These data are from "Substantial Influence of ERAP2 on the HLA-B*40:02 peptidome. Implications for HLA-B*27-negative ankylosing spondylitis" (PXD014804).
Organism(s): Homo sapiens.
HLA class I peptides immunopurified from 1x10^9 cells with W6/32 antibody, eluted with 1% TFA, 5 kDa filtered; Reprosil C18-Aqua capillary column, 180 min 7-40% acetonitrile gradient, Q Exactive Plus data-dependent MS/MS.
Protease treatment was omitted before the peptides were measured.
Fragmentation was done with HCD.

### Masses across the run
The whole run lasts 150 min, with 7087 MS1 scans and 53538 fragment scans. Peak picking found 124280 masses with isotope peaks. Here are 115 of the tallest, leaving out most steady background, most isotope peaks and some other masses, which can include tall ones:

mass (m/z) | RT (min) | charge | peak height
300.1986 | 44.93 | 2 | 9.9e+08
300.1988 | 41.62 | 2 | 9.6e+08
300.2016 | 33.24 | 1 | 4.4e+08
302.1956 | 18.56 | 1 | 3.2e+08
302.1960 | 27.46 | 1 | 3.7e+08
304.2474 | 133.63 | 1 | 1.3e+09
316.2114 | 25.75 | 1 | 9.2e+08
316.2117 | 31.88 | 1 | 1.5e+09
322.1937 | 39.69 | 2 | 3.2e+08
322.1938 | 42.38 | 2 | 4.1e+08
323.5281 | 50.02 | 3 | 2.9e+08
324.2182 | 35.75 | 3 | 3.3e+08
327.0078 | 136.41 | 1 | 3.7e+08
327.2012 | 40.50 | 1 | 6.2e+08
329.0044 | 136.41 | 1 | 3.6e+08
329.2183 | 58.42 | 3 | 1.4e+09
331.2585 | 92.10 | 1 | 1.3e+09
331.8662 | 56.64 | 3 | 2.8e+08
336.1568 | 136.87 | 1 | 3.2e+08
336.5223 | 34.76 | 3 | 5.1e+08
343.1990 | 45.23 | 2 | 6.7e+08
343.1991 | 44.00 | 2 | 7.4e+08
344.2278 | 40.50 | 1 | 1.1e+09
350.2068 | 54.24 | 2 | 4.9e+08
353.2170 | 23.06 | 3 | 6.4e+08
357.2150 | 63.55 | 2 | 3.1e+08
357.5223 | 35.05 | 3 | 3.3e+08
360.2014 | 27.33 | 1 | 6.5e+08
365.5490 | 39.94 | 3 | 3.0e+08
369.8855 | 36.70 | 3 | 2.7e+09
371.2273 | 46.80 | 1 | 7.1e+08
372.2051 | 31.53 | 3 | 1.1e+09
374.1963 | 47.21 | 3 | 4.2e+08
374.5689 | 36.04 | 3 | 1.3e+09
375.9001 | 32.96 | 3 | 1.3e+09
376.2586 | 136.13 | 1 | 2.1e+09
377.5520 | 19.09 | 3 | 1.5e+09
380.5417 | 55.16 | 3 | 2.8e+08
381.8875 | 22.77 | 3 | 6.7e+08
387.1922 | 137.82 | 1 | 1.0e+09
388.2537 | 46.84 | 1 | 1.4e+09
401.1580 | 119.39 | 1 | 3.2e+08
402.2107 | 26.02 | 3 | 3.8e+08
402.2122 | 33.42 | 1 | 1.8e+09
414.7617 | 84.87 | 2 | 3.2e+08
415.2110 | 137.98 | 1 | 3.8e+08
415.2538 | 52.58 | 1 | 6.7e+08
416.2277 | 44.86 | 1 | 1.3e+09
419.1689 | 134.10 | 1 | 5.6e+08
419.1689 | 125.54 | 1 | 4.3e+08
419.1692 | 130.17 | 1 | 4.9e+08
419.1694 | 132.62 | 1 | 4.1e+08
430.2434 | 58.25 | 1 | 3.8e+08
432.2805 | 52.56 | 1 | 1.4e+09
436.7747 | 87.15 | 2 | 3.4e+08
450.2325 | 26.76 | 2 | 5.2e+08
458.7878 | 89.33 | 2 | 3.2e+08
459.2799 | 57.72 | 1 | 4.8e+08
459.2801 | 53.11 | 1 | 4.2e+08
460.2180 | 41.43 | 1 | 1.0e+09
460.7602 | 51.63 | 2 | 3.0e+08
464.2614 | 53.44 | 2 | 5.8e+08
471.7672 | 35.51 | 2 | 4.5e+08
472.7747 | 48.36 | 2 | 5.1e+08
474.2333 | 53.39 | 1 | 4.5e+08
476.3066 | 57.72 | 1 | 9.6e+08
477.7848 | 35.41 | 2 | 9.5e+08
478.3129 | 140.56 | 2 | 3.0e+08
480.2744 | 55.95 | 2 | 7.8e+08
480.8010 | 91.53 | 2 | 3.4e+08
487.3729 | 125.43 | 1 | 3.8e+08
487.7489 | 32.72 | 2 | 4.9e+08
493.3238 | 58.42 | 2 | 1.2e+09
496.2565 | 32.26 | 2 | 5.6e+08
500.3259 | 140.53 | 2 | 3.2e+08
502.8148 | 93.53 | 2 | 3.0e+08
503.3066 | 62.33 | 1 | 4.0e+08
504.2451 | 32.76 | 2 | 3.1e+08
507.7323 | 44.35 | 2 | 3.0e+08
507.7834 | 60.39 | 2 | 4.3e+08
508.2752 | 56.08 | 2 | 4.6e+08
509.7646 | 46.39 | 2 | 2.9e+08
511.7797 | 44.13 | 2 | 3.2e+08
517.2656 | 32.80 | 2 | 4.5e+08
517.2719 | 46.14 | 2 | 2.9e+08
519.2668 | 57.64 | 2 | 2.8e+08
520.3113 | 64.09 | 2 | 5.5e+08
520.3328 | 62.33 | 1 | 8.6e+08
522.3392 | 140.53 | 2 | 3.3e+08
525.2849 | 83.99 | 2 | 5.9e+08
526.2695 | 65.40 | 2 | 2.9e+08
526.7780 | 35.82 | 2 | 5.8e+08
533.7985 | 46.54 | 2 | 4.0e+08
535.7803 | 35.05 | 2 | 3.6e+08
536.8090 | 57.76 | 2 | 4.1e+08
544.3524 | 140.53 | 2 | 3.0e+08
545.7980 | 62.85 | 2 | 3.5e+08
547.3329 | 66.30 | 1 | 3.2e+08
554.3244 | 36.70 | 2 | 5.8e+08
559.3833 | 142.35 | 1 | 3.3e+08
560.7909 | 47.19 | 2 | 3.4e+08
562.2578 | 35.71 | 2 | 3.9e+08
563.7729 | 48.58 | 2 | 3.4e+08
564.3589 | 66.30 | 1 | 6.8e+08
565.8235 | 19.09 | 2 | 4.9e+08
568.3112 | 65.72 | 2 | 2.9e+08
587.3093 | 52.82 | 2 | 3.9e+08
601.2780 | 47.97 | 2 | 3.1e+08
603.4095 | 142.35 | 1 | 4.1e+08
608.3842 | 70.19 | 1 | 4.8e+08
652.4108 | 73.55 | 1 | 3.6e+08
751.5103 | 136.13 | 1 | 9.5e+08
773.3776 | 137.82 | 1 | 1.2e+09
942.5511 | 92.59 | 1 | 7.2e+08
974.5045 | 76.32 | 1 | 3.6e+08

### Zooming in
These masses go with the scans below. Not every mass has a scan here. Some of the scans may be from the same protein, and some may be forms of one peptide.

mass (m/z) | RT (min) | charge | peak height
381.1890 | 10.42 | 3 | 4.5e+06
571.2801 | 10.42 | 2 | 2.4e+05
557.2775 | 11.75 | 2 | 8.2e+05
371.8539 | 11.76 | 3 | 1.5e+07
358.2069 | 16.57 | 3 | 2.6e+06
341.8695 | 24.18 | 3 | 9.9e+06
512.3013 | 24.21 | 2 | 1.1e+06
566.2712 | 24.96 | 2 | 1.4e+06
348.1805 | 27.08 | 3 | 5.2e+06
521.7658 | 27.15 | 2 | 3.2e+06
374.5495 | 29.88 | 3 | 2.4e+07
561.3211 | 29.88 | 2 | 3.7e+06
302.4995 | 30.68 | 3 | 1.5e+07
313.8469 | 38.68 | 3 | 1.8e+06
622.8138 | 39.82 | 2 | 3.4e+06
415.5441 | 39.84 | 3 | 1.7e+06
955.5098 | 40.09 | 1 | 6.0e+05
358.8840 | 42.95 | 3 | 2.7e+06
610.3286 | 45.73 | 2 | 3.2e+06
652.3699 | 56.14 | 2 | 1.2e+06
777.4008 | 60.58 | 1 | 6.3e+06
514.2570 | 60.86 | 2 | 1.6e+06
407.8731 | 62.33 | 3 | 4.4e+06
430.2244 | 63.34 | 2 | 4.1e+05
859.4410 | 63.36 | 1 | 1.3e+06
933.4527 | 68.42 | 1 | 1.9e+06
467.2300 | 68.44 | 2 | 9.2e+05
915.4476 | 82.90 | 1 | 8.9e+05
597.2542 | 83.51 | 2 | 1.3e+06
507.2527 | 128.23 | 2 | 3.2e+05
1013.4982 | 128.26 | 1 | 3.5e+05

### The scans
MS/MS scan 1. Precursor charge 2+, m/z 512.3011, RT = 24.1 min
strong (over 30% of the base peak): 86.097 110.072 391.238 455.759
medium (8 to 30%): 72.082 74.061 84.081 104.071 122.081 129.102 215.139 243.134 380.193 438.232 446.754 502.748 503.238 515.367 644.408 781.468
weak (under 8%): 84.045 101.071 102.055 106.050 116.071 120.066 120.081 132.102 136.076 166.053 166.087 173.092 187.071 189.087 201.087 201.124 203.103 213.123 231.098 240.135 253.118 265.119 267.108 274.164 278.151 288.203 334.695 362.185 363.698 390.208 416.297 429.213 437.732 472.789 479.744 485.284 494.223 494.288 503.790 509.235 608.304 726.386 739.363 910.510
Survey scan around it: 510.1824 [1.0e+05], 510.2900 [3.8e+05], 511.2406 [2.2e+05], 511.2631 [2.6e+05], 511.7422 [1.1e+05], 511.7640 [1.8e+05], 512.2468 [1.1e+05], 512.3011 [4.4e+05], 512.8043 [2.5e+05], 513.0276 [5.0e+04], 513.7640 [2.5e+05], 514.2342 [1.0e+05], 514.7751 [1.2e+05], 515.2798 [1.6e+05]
Best candidate: LEHEVKRL
Probability: 0.99
Source protein: Rab11 family-interacting protein 4 (RAB11FIP4, Q86YS3)
Marked peaks: 132.102 = y1, 288.203 = y2, 416.297 = y3, 515.367 = y4, 644.408 = y5, 781.468 = y6, 391.238 = y6^2, 910.510 = y7, 455.759 = y7^2, 243.134 = b2, 380.193 = b3, 509.235 = b4, 608.304 = b5, 446.754 = b7^2, 362.185 = b3-H2O, 215.139 = a2, 503.790 = p-NH3^2, 267.108 = internal EH, 72.082 = Imm-V, 84.045 = Imm-E-H2O, 84.081 = Imm-K-NH3, 86.097 = Imm-L/I, 102.055 = Imm-E, 110.072 = Imm-H

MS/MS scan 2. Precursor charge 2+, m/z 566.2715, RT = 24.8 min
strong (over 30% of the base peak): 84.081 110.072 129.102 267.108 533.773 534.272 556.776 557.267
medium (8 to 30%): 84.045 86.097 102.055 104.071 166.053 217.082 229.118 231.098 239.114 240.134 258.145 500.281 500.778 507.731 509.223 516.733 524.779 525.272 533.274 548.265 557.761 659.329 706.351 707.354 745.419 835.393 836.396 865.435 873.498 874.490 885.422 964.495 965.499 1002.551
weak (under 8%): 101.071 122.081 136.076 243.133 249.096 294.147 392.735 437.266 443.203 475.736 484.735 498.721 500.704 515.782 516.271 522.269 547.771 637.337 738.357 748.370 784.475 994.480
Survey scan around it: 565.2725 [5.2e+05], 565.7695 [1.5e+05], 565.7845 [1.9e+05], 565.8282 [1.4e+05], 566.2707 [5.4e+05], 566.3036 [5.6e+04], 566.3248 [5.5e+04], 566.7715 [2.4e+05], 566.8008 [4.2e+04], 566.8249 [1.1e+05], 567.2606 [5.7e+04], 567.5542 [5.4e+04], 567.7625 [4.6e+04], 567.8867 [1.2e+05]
Best candidate: HELEKM(+15.99)TEV
Probability: 0.99
Source protein: Tuftelin-interacting protein 11 (TFIP11, Q9UBB9)
Marked peaks: 865.435 = y7, 994.480 = y8, 267.108 = b2, 637.337 = b5, 885.422 = b7, 443.203 = b7^2, 507.731 = b8^2, 229.118 = y2-H2O, 249.096 = b2-H2O, 498.721 = b8-H2O^2, 239.114 = a2, 534.272 = p-CH4SO^2, 557.267 = p-H2O^2, 557.761 = p-NH3^2, 84.045 = Imm-E-H2O, 84.081 = Imm-K-NH3, 86.097 = Imm-L/I, 102.055 = Imm-E, 110.072 = Imm-H

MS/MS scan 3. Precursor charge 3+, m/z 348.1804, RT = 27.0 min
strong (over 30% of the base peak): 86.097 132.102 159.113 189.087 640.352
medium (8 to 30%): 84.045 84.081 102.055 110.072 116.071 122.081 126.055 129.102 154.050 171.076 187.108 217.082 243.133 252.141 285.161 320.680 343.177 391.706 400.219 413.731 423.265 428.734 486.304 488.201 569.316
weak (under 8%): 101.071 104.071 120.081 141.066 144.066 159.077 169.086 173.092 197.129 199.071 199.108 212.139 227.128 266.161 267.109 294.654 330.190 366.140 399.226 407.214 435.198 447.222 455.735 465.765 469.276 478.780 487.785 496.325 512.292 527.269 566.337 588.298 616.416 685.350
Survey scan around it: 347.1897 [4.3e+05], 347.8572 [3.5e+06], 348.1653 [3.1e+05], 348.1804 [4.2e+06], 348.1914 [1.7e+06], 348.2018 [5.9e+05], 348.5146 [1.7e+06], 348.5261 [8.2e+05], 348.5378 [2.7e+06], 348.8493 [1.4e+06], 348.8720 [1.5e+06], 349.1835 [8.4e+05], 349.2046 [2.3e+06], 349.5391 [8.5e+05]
Best candidate: SESVAGSHRL
Probability: 0.99
Source protein: Homeodomain-interacting protein kinase 3 (HIPK3, Q9H422)
Marked peaks: 132.102 = y1, 512.292 = y4, 569.316 = y5, 285.161 = y5^2, 640.352 = y6, 320.680 = y6^2, 413.731 = y8^2, 217.082 = b2, 199.071 = b2-H2O, 189.087 = a2, 159.113 = internal SV-CO, 187.108 = internal SV, 84.045 = Imm-E-H2O, 86.097 = Imm-L/I, 102.055 = Imm-E, 110.072 = Imm-H

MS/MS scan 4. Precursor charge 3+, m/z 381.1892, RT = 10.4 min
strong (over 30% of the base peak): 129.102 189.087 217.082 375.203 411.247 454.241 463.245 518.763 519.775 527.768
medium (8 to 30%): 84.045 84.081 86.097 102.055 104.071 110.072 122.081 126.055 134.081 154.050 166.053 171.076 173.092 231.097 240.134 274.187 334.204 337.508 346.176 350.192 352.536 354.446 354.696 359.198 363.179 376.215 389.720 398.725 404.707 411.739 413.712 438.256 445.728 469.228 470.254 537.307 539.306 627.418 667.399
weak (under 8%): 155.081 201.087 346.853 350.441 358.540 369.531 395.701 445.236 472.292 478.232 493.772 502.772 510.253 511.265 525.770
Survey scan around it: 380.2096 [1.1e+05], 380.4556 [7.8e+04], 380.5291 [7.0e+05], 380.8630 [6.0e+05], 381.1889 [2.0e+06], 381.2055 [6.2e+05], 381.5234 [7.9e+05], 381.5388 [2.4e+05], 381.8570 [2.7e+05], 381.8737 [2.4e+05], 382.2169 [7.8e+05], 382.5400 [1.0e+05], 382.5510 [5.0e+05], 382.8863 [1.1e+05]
Best candidate: SEEEKQHRV
Probability: 0.90
Source protein: Transmembrane protein 209 (TMEM209, Q96SK2)
Marked peaks: 274.187 = y2, 411.247 = y3, 539.306 = y4, 667.399 = y5, 334.204 = y5^2, 398.725 = y6^2, 463.245 = y7^2, 527.768 = y8^2, 217.082 = b2, 389.720 = y6-H2O^2, 454.241 = y7-H2O^2, 518.763 = y8-H2O^2, 189.087 = a2, 84.045 = Imm-E-H2O, 84.081 = Imm-K-NH3, 102.055 = Imm-E, 110.072 = Imm-H

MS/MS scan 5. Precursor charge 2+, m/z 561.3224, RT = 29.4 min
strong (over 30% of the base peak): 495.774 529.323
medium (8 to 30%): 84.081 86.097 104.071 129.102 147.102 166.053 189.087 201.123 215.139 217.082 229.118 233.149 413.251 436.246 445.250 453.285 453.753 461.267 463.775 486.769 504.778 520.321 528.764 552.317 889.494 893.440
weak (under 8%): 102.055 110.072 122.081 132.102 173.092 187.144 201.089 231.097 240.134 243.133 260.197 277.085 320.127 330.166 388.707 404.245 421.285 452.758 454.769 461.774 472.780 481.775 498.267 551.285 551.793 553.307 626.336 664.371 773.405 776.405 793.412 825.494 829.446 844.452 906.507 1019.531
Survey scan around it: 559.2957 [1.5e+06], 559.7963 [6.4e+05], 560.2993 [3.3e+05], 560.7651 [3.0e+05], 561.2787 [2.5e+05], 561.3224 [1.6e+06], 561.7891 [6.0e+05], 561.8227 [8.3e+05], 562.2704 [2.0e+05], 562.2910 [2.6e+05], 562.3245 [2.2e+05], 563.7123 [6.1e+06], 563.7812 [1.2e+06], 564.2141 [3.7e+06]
Best candidate: SEKRM(+15.99)KLTL
Probability: 0.95
Source protein: Poly [ADP-ribose] polymerase 1 (PARP1, P09874)
Marked peaks: 132.102 = y1, 233.149 = y2, 453.285 = y7^2, 217.082 = b2, 776.405 = b6, 388.707 = b6^2, 889.494 = b7, 445.250 = b7^2, 495.774 = b8^2, 215.139 = y2-H2O, 421.285 = y7-CH4SO^2, 825.494 = b7-CH4SO, 436.246 = b7-H2O^2, 486.769 = b8-H2O^2, 189.087 = a2, 529.323 = p-CH4SO^2, 552.317 = p-H2O^2, 84.081 = Imm-K-NH3, 86.097 = Imm-L/I, 102.055 = Imm-E

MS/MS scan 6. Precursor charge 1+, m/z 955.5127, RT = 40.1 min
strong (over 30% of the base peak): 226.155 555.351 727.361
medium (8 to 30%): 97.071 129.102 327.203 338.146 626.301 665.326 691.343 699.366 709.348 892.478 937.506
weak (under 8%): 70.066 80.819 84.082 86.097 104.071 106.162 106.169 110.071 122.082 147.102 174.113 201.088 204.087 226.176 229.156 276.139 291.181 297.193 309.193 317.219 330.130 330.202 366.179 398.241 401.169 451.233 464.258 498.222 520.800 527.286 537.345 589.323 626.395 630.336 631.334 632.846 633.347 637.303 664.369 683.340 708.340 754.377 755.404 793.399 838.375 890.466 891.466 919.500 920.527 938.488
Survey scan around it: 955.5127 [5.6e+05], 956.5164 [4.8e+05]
Best candidate: AEEAPKTPL
Probability: 0.99
Source protein: Calcium-transporting ATPase type 2C member 1 (ATP2C1, P98194)
Marked peaks: 229.156 = y2, 330.202 = y3, 555.351 = y5, 626.395 = y6, 201.088 = b2, 330.130 = b3, 401.169 = b4, 498.222 = b5, 727.361 = b7, 537.345 = y5-H2O, 709.348 = b7-H2O, 699.366 = a7, 937.506 = p-H2O, 938.488 = p-NH3, 226.155 = internal PK, 297.193 = internal APK, 309.193 = internal PKT-H2O, 327.203 = internal PKT, 398.241 = internal APKT, 70.066 = Imm-P, 84.082 = Imm-K-NH3, 86.097 = Imm-L/I

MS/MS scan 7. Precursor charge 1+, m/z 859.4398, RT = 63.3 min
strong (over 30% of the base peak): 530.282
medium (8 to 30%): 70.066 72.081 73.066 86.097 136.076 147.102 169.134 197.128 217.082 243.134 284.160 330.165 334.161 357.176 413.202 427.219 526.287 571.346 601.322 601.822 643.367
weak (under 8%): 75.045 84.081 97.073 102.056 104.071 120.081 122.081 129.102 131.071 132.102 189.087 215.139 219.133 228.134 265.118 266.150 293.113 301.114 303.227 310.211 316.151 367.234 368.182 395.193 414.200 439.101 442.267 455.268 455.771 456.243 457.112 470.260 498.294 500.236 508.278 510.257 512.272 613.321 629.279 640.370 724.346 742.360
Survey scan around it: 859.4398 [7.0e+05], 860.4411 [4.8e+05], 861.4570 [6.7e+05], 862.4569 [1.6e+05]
Best candidate: SELPVSEV
Probability: 0.98
Source protein: Calcium-transporting ATPase type 2C member 1 (ATP2C1, P98194)
Marked peaks: 334.161 = y3, 530.282 = y5, 643.367 = y6, 217.082 = b2, 330.165 = b3, 427.219 = b4, 526.287 = b5, 613.321 = b6, 742.360 = b7, 316.151 = y3-H2O, 512.272 = y5-H2O, 508.278 = b5-H2O, 724.346 = b7-H2O, 189.087 = a2, 498.294 = a5, 169.134 = internal PV-CO, 197.128 = internal PV, 215.139 = internal EL-CO, 243.134 = internal EL, 266.150 = internal PVS-H2O, 284.160 = internal PVS, 310.211 = internal LPV, 413.202 = internal PVSE, 70.066 = Imm-P, 72.081 = Imm-V, 86.097 = Imm-L/I, 102.056 = Imm-E

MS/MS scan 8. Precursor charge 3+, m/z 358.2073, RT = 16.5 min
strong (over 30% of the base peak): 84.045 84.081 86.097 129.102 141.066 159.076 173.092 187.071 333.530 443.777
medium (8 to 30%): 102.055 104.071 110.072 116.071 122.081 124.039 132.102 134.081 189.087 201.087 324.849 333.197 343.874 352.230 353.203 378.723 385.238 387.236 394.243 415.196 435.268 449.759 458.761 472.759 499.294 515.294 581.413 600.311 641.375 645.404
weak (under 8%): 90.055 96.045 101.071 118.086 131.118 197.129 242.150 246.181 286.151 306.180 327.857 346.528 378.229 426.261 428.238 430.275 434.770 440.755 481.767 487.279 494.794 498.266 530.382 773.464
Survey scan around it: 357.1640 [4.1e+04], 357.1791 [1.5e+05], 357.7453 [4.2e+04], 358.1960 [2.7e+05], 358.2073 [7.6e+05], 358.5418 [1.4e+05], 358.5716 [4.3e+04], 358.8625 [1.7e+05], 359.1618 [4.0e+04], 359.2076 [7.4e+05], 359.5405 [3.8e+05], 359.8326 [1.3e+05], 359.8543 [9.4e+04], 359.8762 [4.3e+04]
Best candidate: GELQDRKKV
Probability: 0.99
Source protein: Histone-lysine N-methyltransferase SETD2 (SETD2, Q9BYW2)
Marked peaks: 118.086 = y1, 246.181 = y2, 530.382 = y4, 645.404 = y5, 773.464 = y6, 387.236 = y6^2, 443.777 = y7^2, 187.071 = b2, 378.229 = y6-H2O^2, 378.723 = y6-NH3^2, 434.770 = y7-H2O^2, 435.268 = y7-NH3^2, 499.294 = y8-H2O^2, 159.076 = a2, 84.045 = Imm-E-H2O, 84.081 = Imm-K-NH3, 86.097 = Imm-L/I, 101.071 = Imm-Q, 102.055 = Imm-E

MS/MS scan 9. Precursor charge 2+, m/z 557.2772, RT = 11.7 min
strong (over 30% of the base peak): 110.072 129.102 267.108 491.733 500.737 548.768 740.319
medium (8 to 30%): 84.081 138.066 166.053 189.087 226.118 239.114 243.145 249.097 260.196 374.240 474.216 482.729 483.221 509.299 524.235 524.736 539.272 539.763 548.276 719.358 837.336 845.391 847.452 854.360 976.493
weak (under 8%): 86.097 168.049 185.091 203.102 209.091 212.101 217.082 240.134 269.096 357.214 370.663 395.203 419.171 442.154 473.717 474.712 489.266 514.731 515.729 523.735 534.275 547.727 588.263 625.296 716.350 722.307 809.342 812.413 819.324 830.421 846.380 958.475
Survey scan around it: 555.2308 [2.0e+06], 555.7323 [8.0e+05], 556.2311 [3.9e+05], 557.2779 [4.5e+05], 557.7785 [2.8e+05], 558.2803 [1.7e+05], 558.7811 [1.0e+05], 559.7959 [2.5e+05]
Best candidate: HEKTEDNKL
Probability: 0.90
Source protein: Zinc finger CCCH domain-containing protein 13 (ZC3H13, Q5T200)
Marked peaks: 260.196 = y2, 374.240 = y3, 489.266 = y4, 719.358 = y6, 847.452 = y7, 976.493 = y8, 267.108 = b2, 395.203 = b3, 625.296 = b5, 740.319 = b6, 370.663 = b6^2, 854.360 = b7, 491.733 = b8^2, 357.214 = y3-NH3, 830.421 = y7-NH3, 958.475 = y8-H2O, 249.097 = b2-H2O, 722.307 = b6-H2O, 837.336 = b7-NH3, 419.171 = b7-NH3^2, 482.729 = b8-H2O^2, 483.221 = b8-NH3^2, 239.114 = a2, 548.276 = p-H2O^2, 548.768 = p-NH3^2, 243.145 = internal NK, 474.216 = internal KTED, 84.081 = Imm-K-NH3, 86.097 = Imm-L/I, 110.072 = Imm-H

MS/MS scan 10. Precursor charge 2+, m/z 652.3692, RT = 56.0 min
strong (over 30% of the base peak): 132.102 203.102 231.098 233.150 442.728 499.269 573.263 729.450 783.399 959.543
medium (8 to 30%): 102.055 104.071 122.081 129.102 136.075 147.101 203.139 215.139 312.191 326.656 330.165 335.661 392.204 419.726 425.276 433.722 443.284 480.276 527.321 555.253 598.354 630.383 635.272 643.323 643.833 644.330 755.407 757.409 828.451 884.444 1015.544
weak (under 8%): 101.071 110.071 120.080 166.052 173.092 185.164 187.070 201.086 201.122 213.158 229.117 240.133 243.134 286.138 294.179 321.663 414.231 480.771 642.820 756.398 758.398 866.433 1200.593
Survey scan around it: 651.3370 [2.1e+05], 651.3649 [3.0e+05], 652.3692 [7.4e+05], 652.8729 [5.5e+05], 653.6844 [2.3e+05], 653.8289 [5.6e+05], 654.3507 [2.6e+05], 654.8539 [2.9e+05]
Best candidate: unassigned

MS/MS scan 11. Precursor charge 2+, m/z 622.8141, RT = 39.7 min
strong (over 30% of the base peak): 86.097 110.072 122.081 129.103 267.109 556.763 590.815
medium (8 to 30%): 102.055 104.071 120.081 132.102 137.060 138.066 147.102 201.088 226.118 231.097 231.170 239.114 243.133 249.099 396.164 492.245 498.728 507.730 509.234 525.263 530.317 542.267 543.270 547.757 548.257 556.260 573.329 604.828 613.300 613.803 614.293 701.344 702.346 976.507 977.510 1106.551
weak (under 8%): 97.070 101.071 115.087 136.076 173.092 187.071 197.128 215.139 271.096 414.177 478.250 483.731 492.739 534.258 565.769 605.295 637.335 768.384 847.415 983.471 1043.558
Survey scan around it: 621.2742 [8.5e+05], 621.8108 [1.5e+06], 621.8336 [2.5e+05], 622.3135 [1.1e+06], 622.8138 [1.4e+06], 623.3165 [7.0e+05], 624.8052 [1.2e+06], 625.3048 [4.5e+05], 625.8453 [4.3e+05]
Compared with scan 2, the neutral mass is about 113.09 Da heavier. Shared peaks include that scan's b2, b5 and b8^2.
Best candidate: HELEKM(+15.99)TEVL
Probability: 0.99
Source protein: Tuftelin-interacting protein 11 (TFIP11, Q9UBB9)
Marked peaks: 132.102 = y1, 231.170 = y2, 267.109 = b2, 509.234 = b4, 637.335 = b5, 507.730 = b8^2, 847.415 = y7-H2O, 1043.558 = y9-CH4SO, 249.099 = b2-H2O, 498.728 = b8-H2O^2, 548.257 = b9-H2O^2, 239.114 = a2, 590.815 = p-CH4SO^2, 613.803 = p-H2O^2, 614.293 = p-NH3^2, 86.097 = Imm-L/I, 102.055 = Imm-E, 110.072 = Imm-H

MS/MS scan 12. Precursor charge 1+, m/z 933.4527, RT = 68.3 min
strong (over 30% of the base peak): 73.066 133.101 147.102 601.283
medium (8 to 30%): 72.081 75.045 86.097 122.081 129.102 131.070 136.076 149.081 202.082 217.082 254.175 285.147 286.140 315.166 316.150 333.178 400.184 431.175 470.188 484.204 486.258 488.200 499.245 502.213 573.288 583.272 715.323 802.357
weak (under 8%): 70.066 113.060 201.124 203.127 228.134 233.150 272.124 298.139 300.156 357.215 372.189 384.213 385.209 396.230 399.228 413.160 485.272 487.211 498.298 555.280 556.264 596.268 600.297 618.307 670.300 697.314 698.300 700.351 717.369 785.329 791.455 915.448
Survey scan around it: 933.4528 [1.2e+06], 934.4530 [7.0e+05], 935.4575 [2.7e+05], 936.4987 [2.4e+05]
Best candidate: SEVDGLNSL
Probability: 0.99
Source protein: E3 ubiquitin-protein ligase MYCBP2 (MYCBP2, O75592)
Marked peaks: 333.178 = y3, 618.307 = y6, 717.369 = y7, 217.082 = b2, 316.150 = b3, 431.175 = b4, 488.200 = b5, 601.283 = b6, 715.323 = b7, 802.357 = b8, 201.124 = y2-H2O, 315.166 = y3-H2O, 485.272 = y5-H2O, 486.258 = y5-NH3, 600.297 = y6-H2O, 700.351 = y7-NH3, 470.188 = b5-H2O, 583.272 = b6-H2O, 697.314 = b7-H2O, 698.300 = b7-NH3, 785.329 = b8-NH3, 573.288 = a6, 915.448 = p-H2O, 272.124 = internal VDG, 286.140 = internal DGL, 372.189 = internal GLNS, 385.209 = internal VDGL, 400.184 = internal DGLN, 72.081 = Imm-V, 86.097 = Imm-L/I

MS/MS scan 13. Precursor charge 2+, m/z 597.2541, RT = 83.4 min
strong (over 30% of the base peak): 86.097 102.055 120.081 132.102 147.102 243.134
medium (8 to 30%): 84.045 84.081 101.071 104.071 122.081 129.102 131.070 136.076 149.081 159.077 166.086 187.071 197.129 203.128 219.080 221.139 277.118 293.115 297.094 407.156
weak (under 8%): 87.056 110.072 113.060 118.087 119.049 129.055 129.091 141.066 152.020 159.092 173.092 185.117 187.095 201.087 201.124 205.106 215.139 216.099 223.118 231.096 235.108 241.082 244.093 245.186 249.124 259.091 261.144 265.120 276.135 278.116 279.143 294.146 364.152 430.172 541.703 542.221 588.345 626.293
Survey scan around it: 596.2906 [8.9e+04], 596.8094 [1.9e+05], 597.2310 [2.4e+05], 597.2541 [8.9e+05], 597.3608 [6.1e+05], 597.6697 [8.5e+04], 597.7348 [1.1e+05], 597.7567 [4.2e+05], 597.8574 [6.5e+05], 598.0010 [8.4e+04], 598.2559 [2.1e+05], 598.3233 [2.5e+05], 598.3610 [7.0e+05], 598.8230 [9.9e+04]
Best candidate: YENYSFEEL
Probability: 0.40
Source protein: E3 ubiquitin-protein ligase MYCBP2 (MYCBP2, O75592), if the peptide is right
Marked peaks: 132.102 = y1, 261.144 = y2, 293.115 = b2, 407.156 = b3, 243.134 = y2-H2O, 265.120 = a2, 364.152 = internal SFE, 84.045 = Imm-E-H2O, 86.097 = Imm-L/I, 87.056 = Imm-N, 102.055 = Imm-E, 120.081 = Imm-F, 136.076 = Imm-Y

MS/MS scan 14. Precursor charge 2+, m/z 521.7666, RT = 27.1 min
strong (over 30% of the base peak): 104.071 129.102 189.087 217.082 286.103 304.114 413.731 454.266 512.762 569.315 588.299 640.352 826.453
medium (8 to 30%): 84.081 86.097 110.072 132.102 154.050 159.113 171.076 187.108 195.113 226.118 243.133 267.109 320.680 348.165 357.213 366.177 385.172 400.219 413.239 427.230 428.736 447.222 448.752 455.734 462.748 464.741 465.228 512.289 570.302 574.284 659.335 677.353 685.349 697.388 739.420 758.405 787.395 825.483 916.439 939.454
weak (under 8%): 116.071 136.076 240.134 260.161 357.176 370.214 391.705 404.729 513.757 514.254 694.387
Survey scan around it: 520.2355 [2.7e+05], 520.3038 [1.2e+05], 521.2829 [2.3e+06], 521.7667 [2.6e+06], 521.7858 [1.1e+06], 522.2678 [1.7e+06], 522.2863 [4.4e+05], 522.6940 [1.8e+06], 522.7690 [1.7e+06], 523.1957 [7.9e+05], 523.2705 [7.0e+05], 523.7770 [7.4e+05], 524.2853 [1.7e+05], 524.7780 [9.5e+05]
The same neutral mass as scan 3, at another charge and at about the same time. Recurring here: scan 3's b2, y1, y4, y5, y6, y6^2 and y8^2.
Best candidate: SESVAGSHRL
Probability: 0.99
Source protein: Homeodomain-interacting protein kinase 3 (HIPK3, Q9H422)
Marked peaks: 132.102 = y1, 512.289 = y4, 569.315 = y5, 640.352 = y6, 320.680 = y6^2, 739.420 = y7, 370.214 = y7^2, 826.453 = y8, 413.731 = y8^2, 217.082 = b2, 304.114 = b3, 404.729 = y8-H2O^2, 286.103 = b3-H2O, 385.172 = b4-H2O, 189.087 = a2, 512.762 = p-H2O^2, 159.113 = internal SV-CO, 187.108 = internal SV, 86.097 = Imm-L/I, 110.072 = Imm-H
Likely interfering peptide: SEKKDPPQL, 2+, precursor 521.28. Ions: 260.161 = y2, 357.213 = y3, 454.266 = y4, 588.299 = b5, 685.349 = b6, 697.388 = y6, 825.483 = y7

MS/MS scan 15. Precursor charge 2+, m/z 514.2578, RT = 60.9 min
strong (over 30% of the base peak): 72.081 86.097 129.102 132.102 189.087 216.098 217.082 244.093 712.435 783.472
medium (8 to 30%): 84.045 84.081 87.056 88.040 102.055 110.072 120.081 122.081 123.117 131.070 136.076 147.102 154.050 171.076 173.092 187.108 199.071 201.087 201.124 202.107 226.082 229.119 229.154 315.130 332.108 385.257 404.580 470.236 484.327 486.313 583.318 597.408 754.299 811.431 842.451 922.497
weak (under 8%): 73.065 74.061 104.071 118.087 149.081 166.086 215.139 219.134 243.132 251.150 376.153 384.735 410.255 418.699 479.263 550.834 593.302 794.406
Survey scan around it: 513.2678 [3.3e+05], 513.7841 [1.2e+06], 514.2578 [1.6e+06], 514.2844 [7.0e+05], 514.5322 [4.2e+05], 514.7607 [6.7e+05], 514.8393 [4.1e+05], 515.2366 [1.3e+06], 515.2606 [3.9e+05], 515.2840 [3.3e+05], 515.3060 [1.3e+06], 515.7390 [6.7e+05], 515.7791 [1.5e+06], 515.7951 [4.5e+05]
Best candidate: SEDILHNSL
Probability: 0.99
Source protein: Breast cancer type 2 susceptibility protein (BRCA2, P51587)
Marked peaks: 132.102 = y1, 219.134 = y2, 470.236 = y4, 583.318 = y5, 811.431 = y7, 217.082 = b2, 332.108 = b3, 201.124 = y2-H2O, 794.406 = y7-NH3, 199.071 = b2-H2O, 189.087 = a2, 479.263 = internal DILH, 84.045 = Imm-E-H2O, 86.097 = Imm-L/I, 87.056 = Imm-N, 88.040 = Imm-D, 102.055 = Imm-E, 110.072 = Imm-H
Likely interfering peptide: NEADLVRPL, 2+, precursor 513.78. Ions: 229.154 = y2, 244.093 = b2, 315.130 = b3, 385.257 = y3, 484.327 = y4, 597.408 = y5, 712.435 = y6, 783.472 = y7

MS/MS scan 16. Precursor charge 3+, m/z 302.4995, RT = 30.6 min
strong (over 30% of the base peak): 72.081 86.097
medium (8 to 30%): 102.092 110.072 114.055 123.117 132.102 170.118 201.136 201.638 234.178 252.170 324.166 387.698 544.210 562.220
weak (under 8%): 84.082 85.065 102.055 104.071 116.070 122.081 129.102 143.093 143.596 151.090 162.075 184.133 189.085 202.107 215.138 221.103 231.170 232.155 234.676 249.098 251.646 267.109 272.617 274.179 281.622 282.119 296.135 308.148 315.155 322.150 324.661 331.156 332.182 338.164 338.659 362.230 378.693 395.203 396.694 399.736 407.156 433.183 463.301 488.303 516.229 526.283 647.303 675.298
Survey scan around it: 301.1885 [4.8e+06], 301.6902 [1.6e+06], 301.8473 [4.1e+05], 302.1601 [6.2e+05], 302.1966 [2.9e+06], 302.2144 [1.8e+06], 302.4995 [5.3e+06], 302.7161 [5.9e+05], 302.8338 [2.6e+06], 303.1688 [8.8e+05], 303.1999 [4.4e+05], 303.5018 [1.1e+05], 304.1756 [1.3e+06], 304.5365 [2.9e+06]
Best candidate: LEHSAHVL
Probability: 0.80
Source protein: Poly [ADP-ribose] polymerase 1 (PARP1, P09874), if the peptide is right
Marked peaks: 132.102 = y1, 231.170 = y2, 332.182 = y6^2, 338.164 = b6^2, 387.698 = b7^2, 378.693 = b7-H2O^2, 215.138 = a2, 249.098 = internal EH-H2O, 267.109 = internal EH, 296.135 = internal HSA, 395.203 = internal SAHV, 72.081 = Imm-V, 86.097 = Imm-L/I, 102.055 = Imm-E, 110.072 = Imm-H

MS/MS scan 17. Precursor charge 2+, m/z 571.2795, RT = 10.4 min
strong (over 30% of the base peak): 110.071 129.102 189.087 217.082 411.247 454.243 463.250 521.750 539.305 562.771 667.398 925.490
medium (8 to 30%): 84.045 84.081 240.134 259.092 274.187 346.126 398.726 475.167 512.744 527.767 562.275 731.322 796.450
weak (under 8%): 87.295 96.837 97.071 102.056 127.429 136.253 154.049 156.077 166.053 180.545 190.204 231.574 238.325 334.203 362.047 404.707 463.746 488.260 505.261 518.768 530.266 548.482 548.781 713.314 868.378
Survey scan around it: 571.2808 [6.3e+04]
The same neutral mass as scan 4, at another charge and at about the same time. Shared peaks include scan 4's y2, y3, y4, y5, y5^2, y6^2, y7^2 and y8^2.
Best candidate: SEEEKQHRV
Probability: 0.90
Source protein: Transmembrane protein 209 (TMEM209, Q96SK2)
Marked peaks: 274.187 = y2, 411.247 = y3, 539.305 = y4, 667.398 = y5, 334.203 = y5^2, 796.450 = y6, 398.726 = y6^2, 925.490 = y7, 463.250 = y7^2, 527.767 = y8^2, 217.082 = b2, 346.126 = b3, 475.167 = b4, 731.322 = b6, 868.378 = b7, 512.744 = b8^2, 454.243 = y7-H2O^2, 518.768 = y8-H2O^2, 713.314 = b6-H2O, 189.087 = a2, 562.275 = p-H2O^2, 562.771 = p-NH3^2, 259.092 = internal EE, 84.045 = Imm-E-H2O, 84.081 = Imm-K-NH3, 102.056 = Imm-E, 110.071 = Imm-H

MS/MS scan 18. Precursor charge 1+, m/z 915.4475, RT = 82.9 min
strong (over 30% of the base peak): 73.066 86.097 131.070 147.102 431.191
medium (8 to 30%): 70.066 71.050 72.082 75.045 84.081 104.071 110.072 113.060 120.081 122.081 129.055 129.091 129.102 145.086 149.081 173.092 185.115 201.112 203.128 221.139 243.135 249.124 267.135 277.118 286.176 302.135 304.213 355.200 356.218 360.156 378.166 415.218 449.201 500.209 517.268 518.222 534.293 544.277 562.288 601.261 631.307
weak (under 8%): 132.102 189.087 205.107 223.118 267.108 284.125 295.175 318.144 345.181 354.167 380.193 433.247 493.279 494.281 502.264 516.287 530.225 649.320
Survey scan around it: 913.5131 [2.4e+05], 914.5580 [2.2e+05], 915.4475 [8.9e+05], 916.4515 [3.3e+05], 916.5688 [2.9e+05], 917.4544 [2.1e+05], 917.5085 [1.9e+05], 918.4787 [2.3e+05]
Best candidate: FETALSTF
Probability: 0.99
Source protein: UBA-like domain-containing protein 2 (UBALD2, Q8IYN6)
Marked peaks: 267.135 = y2, 354.167 = y3, 277.118 = b2, 378.166 = b3, 449.201 = b4, 562.288 = b5, 649.320 = b6, 431.191 = b4-H2O, 544.277 = b5-H2O, 631.307 = b6-H2O, 249.124 = a2, 534.293 = a5, 284.125 = internal ETA-H2O, 286.176 = internal TAL, 302.135 = internal ETA, 415.218 = internal ETAL, 86.097 = Imm-L/I, 120.081 = Imm-F

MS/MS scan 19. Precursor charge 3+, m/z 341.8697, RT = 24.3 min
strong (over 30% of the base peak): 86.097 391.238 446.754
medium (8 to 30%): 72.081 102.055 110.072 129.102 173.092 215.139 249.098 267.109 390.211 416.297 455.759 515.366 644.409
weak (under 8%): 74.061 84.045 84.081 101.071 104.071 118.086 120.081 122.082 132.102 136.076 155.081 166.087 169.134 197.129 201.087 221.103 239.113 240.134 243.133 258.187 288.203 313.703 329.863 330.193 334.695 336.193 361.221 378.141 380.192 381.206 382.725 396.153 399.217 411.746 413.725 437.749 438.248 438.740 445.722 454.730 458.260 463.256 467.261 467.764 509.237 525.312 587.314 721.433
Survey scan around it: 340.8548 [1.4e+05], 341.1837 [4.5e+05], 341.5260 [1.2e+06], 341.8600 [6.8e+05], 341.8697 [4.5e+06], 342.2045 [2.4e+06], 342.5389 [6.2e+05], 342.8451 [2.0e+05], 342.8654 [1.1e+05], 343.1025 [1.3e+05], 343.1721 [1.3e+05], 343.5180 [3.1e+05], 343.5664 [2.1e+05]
The same neutral mass as scan 1, at another charge and at about the same time. The peaks in common include scan 1's b7^2, y1, y2, y3, y4, y5, y6^2 and y7^2.
Best candidate: LEHEVKRL
Probability: 0.99
Source protein: Rab11 family-interacting protein 4 (RAB11FIP4, Q86YS3)
Marked peaks: 132.102 = y1, 288.203 = y2, 416.297 = y3, 515.366 = y4, 258.187 = y4^2, 644.409 = y5, 391.238 = y6^2, 455.759 = y7^2, 243.133 = b2, 380.192 = b3, 509.237 = b4, 446.754 = b7^2, 313.703 = y5-H2O^2, 382.725 = y6-NH3^2, 437.749 = b7-H2O^2, 215.139 = a2, 336.193 = p-NH3^3, 239.113 = internal EH-CO, 249.098 = internal EH-H2O, 267.109 = internal EH, 378.141 = internal EHE-H2O, 396.153 = internal EHE, 72.081 = Imm-V, 84.045 = Imm-E-H2O, 84.081 = Imm-K-NH3, 86.097 = Imm-L/I, 102.055 = Imm-E, 110.072 = Imm-H

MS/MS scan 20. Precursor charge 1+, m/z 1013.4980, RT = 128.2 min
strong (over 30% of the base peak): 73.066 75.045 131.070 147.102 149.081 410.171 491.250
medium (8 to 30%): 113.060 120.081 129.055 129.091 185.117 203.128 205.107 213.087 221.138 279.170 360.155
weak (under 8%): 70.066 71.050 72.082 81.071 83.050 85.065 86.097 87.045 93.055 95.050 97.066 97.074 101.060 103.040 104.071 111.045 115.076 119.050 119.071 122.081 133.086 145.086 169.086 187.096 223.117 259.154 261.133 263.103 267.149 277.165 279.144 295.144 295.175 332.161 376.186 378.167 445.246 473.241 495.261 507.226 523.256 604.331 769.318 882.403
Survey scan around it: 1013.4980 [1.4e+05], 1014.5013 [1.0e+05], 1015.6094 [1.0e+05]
Best candidate: FFDLPDFL
Probability: 0.99
Source protein: FGGY carbohydrate kinase domain-containing protein (FGGY, Q96C11)
Marked peaks: 279.170 = y2, 491.250 = y4, 604.331 = y5, 295.144 = b2, 410.171 = b3, 523.256 = b4, 882.403 = b7, 376.186 = y3-H2O, 473.241 = y4-H2O, 267.149 = a2, 495.261 = a4, 360.155 = internal PDF, 70.066 = Imm-P, 86.097 = Imm-L/I, 120.081 = Imm-F

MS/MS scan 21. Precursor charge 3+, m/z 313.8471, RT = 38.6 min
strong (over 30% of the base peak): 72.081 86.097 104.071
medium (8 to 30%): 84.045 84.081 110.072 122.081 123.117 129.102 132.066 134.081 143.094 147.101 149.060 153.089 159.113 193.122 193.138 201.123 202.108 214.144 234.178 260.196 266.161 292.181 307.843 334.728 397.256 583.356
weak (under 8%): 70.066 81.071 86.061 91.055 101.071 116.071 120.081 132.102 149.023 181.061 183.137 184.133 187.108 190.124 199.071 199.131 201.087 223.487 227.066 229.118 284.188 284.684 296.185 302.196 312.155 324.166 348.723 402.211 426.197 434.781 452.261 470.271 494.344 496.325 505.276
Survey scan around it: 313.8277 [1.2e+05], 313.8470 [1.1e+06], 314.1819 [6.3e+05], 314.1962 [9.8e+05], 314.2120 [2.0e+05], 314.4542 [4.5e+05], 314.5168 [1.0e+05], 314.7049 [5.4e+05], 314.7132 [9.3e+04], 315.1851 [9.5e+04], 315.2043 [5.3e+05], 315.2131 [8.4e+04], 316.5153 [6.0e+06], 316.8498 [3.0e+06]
Best candidate: QDISVHKL
Probability: 0.99
Source protein: U3 small nucleolar ribonucleoprotein protein MPP10 (MPHOSPH10, O00566)
Marked peaks: 132.102 = y1, 260.196 = y2, 397.256 = y3, 199.131 = y3^2, 496.325 = y4, 583.356 = y5, 292.181 = y5^2, 348.723 = y6^2, 227.066 = b2-NH3, 426.197 = b4-H2O, 101.071 = a1, 307.843 = p-H2O^3, 324.166 = internal SVH, 452.261 = internal SVHK, 72.081 = Imm-V, 84.045 = Imm-Q-NH3, 84.081 = Imm-K-NH3, 86.097 = Imm-L/I, 110.072 = Imm-H

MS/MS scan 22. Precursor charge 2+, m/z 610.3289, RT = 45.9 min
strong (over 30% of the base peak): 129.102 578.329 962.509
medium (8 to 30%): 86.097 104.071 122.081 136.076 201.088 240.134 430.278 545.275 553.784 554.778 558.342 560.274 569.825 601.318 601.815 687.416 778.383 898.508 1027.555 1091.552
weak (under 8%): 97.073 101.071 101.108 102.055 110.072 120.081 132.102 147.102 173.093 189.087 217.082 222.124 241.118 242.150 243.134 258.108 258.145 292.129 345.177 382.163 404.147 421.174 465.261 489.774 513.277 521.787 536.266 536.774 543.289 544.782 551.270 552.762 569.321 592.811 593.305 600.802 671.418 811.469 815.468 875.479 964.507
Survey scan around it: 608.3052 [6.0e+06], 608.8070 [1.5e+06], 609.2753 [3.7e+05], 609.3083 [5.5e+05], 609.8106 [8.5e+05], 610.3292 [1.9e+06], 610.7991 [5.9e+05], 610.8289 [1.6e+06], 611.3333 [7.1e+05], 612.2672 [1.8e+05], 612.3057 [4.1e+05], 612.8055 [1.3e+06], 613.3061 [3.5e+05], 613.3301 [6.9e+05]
Best candidate: KESGM(+15.99)LGRVNL
Probability: 0.99
Source protein: Transmembrane protein 209 (TMEM209, Q96SK2)
Marked peaks: 132.102 = y1, 558.342 = y5, 671.418 = y6, 875.479 = y8, 962.509 = y9, 1091.552 = y10, 258.145 = b2, 345.177 = b3, 544.782 = b10^2, 898.508 = y9-CH4SO, 1027.555 = y10-CH4SO, 240.134 = b2-H2O, 241.118 = b2-NH3, 536.266 = b10-NH3^2, 101.108 = a1, 578.329 = p-CH4SO^2, 601.318 = p-H2O^2, 601.815 = p-NH3^2, 86.097 = Imm-L/I, 102.055 = Imm-E

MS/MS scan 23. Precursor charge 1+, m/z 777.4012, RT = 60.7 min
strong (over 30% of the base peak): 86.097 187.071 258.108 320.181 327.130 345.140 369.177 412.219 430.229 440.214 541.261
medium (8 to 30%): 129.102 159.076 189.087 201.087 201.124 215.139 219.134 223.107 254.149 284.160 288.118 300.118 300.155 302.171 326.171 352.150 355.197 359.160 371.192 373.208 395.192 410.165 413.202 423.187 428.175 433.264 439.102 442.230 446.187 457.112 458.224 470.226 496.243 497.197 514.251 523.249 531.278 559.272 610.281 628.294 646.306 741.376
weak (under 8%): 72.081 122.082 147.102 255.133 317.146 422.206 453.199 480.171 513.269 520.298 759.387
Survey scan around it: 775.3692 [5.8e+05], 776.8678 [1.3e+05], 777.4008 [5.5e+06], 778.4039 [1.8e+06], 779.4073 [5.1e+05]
Best candidate: GEASITSL
Probability: 0.99
Source protein: Transmembrane protein 209 (TMEM209, Q96SK2)
Marked peaks: 219.134 = y2, 320.181 = y3, 433.264 = y4, 520.298 = y5, 187.071 = b2, 258.108 = b3, 345.140 = b4, 458.224 = b5, 559.272 = b6, 646.306 = b7, 201.124 = y2-H2O, 302.171 = y3-H2O, 327.130 = b4-H2O, 440.214 = b5-H2O, 541.261 = b6-H2O, 628.294 = b7-H2O, 159.076 = a2, 317.146 = a4, 430.229 = a5, 531.278 = a6, 759.387 = p-H2O, 189.087 = internal TS, 201.087 = internal EA, 215.139 = internal IT, 288.118 = internal EAS, 373.208 = internal ASIT, 86.097 = Imm-L/I

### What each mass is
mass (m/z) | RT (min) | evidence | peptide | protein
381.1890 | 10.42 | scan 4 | SEEEKQHRV | TMEM209
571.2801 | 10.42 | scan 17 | SEEEKQHRV | TMEM209
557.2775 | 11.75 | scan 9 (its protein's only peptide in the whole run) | HEKTEDNKL | ZC3H13 (rests on one peptide)
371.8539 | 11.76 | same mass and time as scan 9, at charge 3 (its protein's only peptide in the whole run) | HEKTEDNKL | ZC3H13 (rests on one peptide)
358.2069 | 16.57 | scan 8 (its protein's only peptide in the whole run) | GELQDRKKV | SETD2 (rests on one peptide)
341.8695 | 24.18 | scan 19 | LEHEVKRL | RAB11FIP4
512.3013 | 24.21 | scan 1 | LEHEVKRL | RAB11FIP4
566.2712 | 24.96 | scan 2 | HELEKM(+15.99)TEV | TFIP11
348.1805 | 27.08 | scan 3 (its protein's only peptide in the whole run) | SESVAGSHRL | HIPK3 (rests on one peptide)
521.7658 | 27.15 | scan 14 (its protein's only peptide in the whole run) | SESVAGSHRL | HIPK3 (rests on one peptide)
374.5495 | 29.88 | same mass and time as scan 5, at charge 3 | SEKRM(+15.99)KLTL | PARP1
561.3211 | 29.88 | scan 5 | SEKRM(+15.99)KLTL | PARP1
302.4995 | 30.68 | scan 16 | LEHSAHVL (uncertain) | PARP1, if the peptide is right
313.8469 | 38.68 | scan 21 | QDISVHKL | MPHOSPH10
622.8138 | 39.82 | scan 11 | HELEKM(+15.99)TEVL | TFIP11
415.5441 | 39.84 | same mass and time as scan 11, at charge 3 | HELEKM(+15.99)TEVL | TFIP11
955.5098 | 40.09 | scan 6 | AEEAPKTPL | ATP2C1
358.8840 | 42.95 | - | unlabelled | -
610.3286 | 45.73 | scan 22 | KESGM(+15.99)LGRVNL | TMEM209
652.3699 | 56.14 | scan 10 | unlabelled | -
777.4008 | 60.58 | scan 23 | GEASITSL | TMEM209
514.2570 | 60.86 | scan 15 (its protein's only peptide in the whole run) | SEDILHNSL | BRCA2 (rests on one peptide)
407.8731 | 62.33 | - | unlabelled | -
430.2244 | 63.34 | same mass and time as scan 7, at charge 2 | SELPVSEV | ATP2C1
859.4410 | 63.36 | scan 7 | SELPVSEV | ATP2C1
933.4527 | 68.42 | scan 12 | SEVDGLNSL | MYCBP2
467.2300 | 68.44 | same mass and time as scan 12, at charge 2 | SEVDGLNSL | MYCBP2
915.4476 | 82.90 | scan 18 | FETALSTF | UBALD2
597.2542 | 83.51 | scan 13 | YENYSFEEL (only a guess) | MYCBP2, if the peptide is right
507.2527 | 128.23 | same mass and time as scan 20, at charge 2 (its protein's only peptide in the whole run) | FFDLPDFL | FGGY (rests on one peptide)
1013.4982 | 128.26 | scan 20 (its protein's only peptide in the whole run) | FFDLPDFL | FGGY (rests on one peptide)

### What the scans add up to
- Scans 2 and 11: 2 peptides of Tuftelin-interacting protein 11 (TFIP11, Q9UBB9). These scans cover residues 354-363 of its 837 residues.
- Scans 4, 17, 22 and 23: 3 peptides of Transmembrane protein 209 (TMEM209, Q96SK2). These scans cover residues 248-256, 373-380 and 538-548 of its 561 residues.
- Scans 6 and 7: 2 peptides of Calcium-transporting ATPase type 2C member 1 (ATP2C1, P98194). These scans cover residues 27-34 and 250-258 of its 919 residues.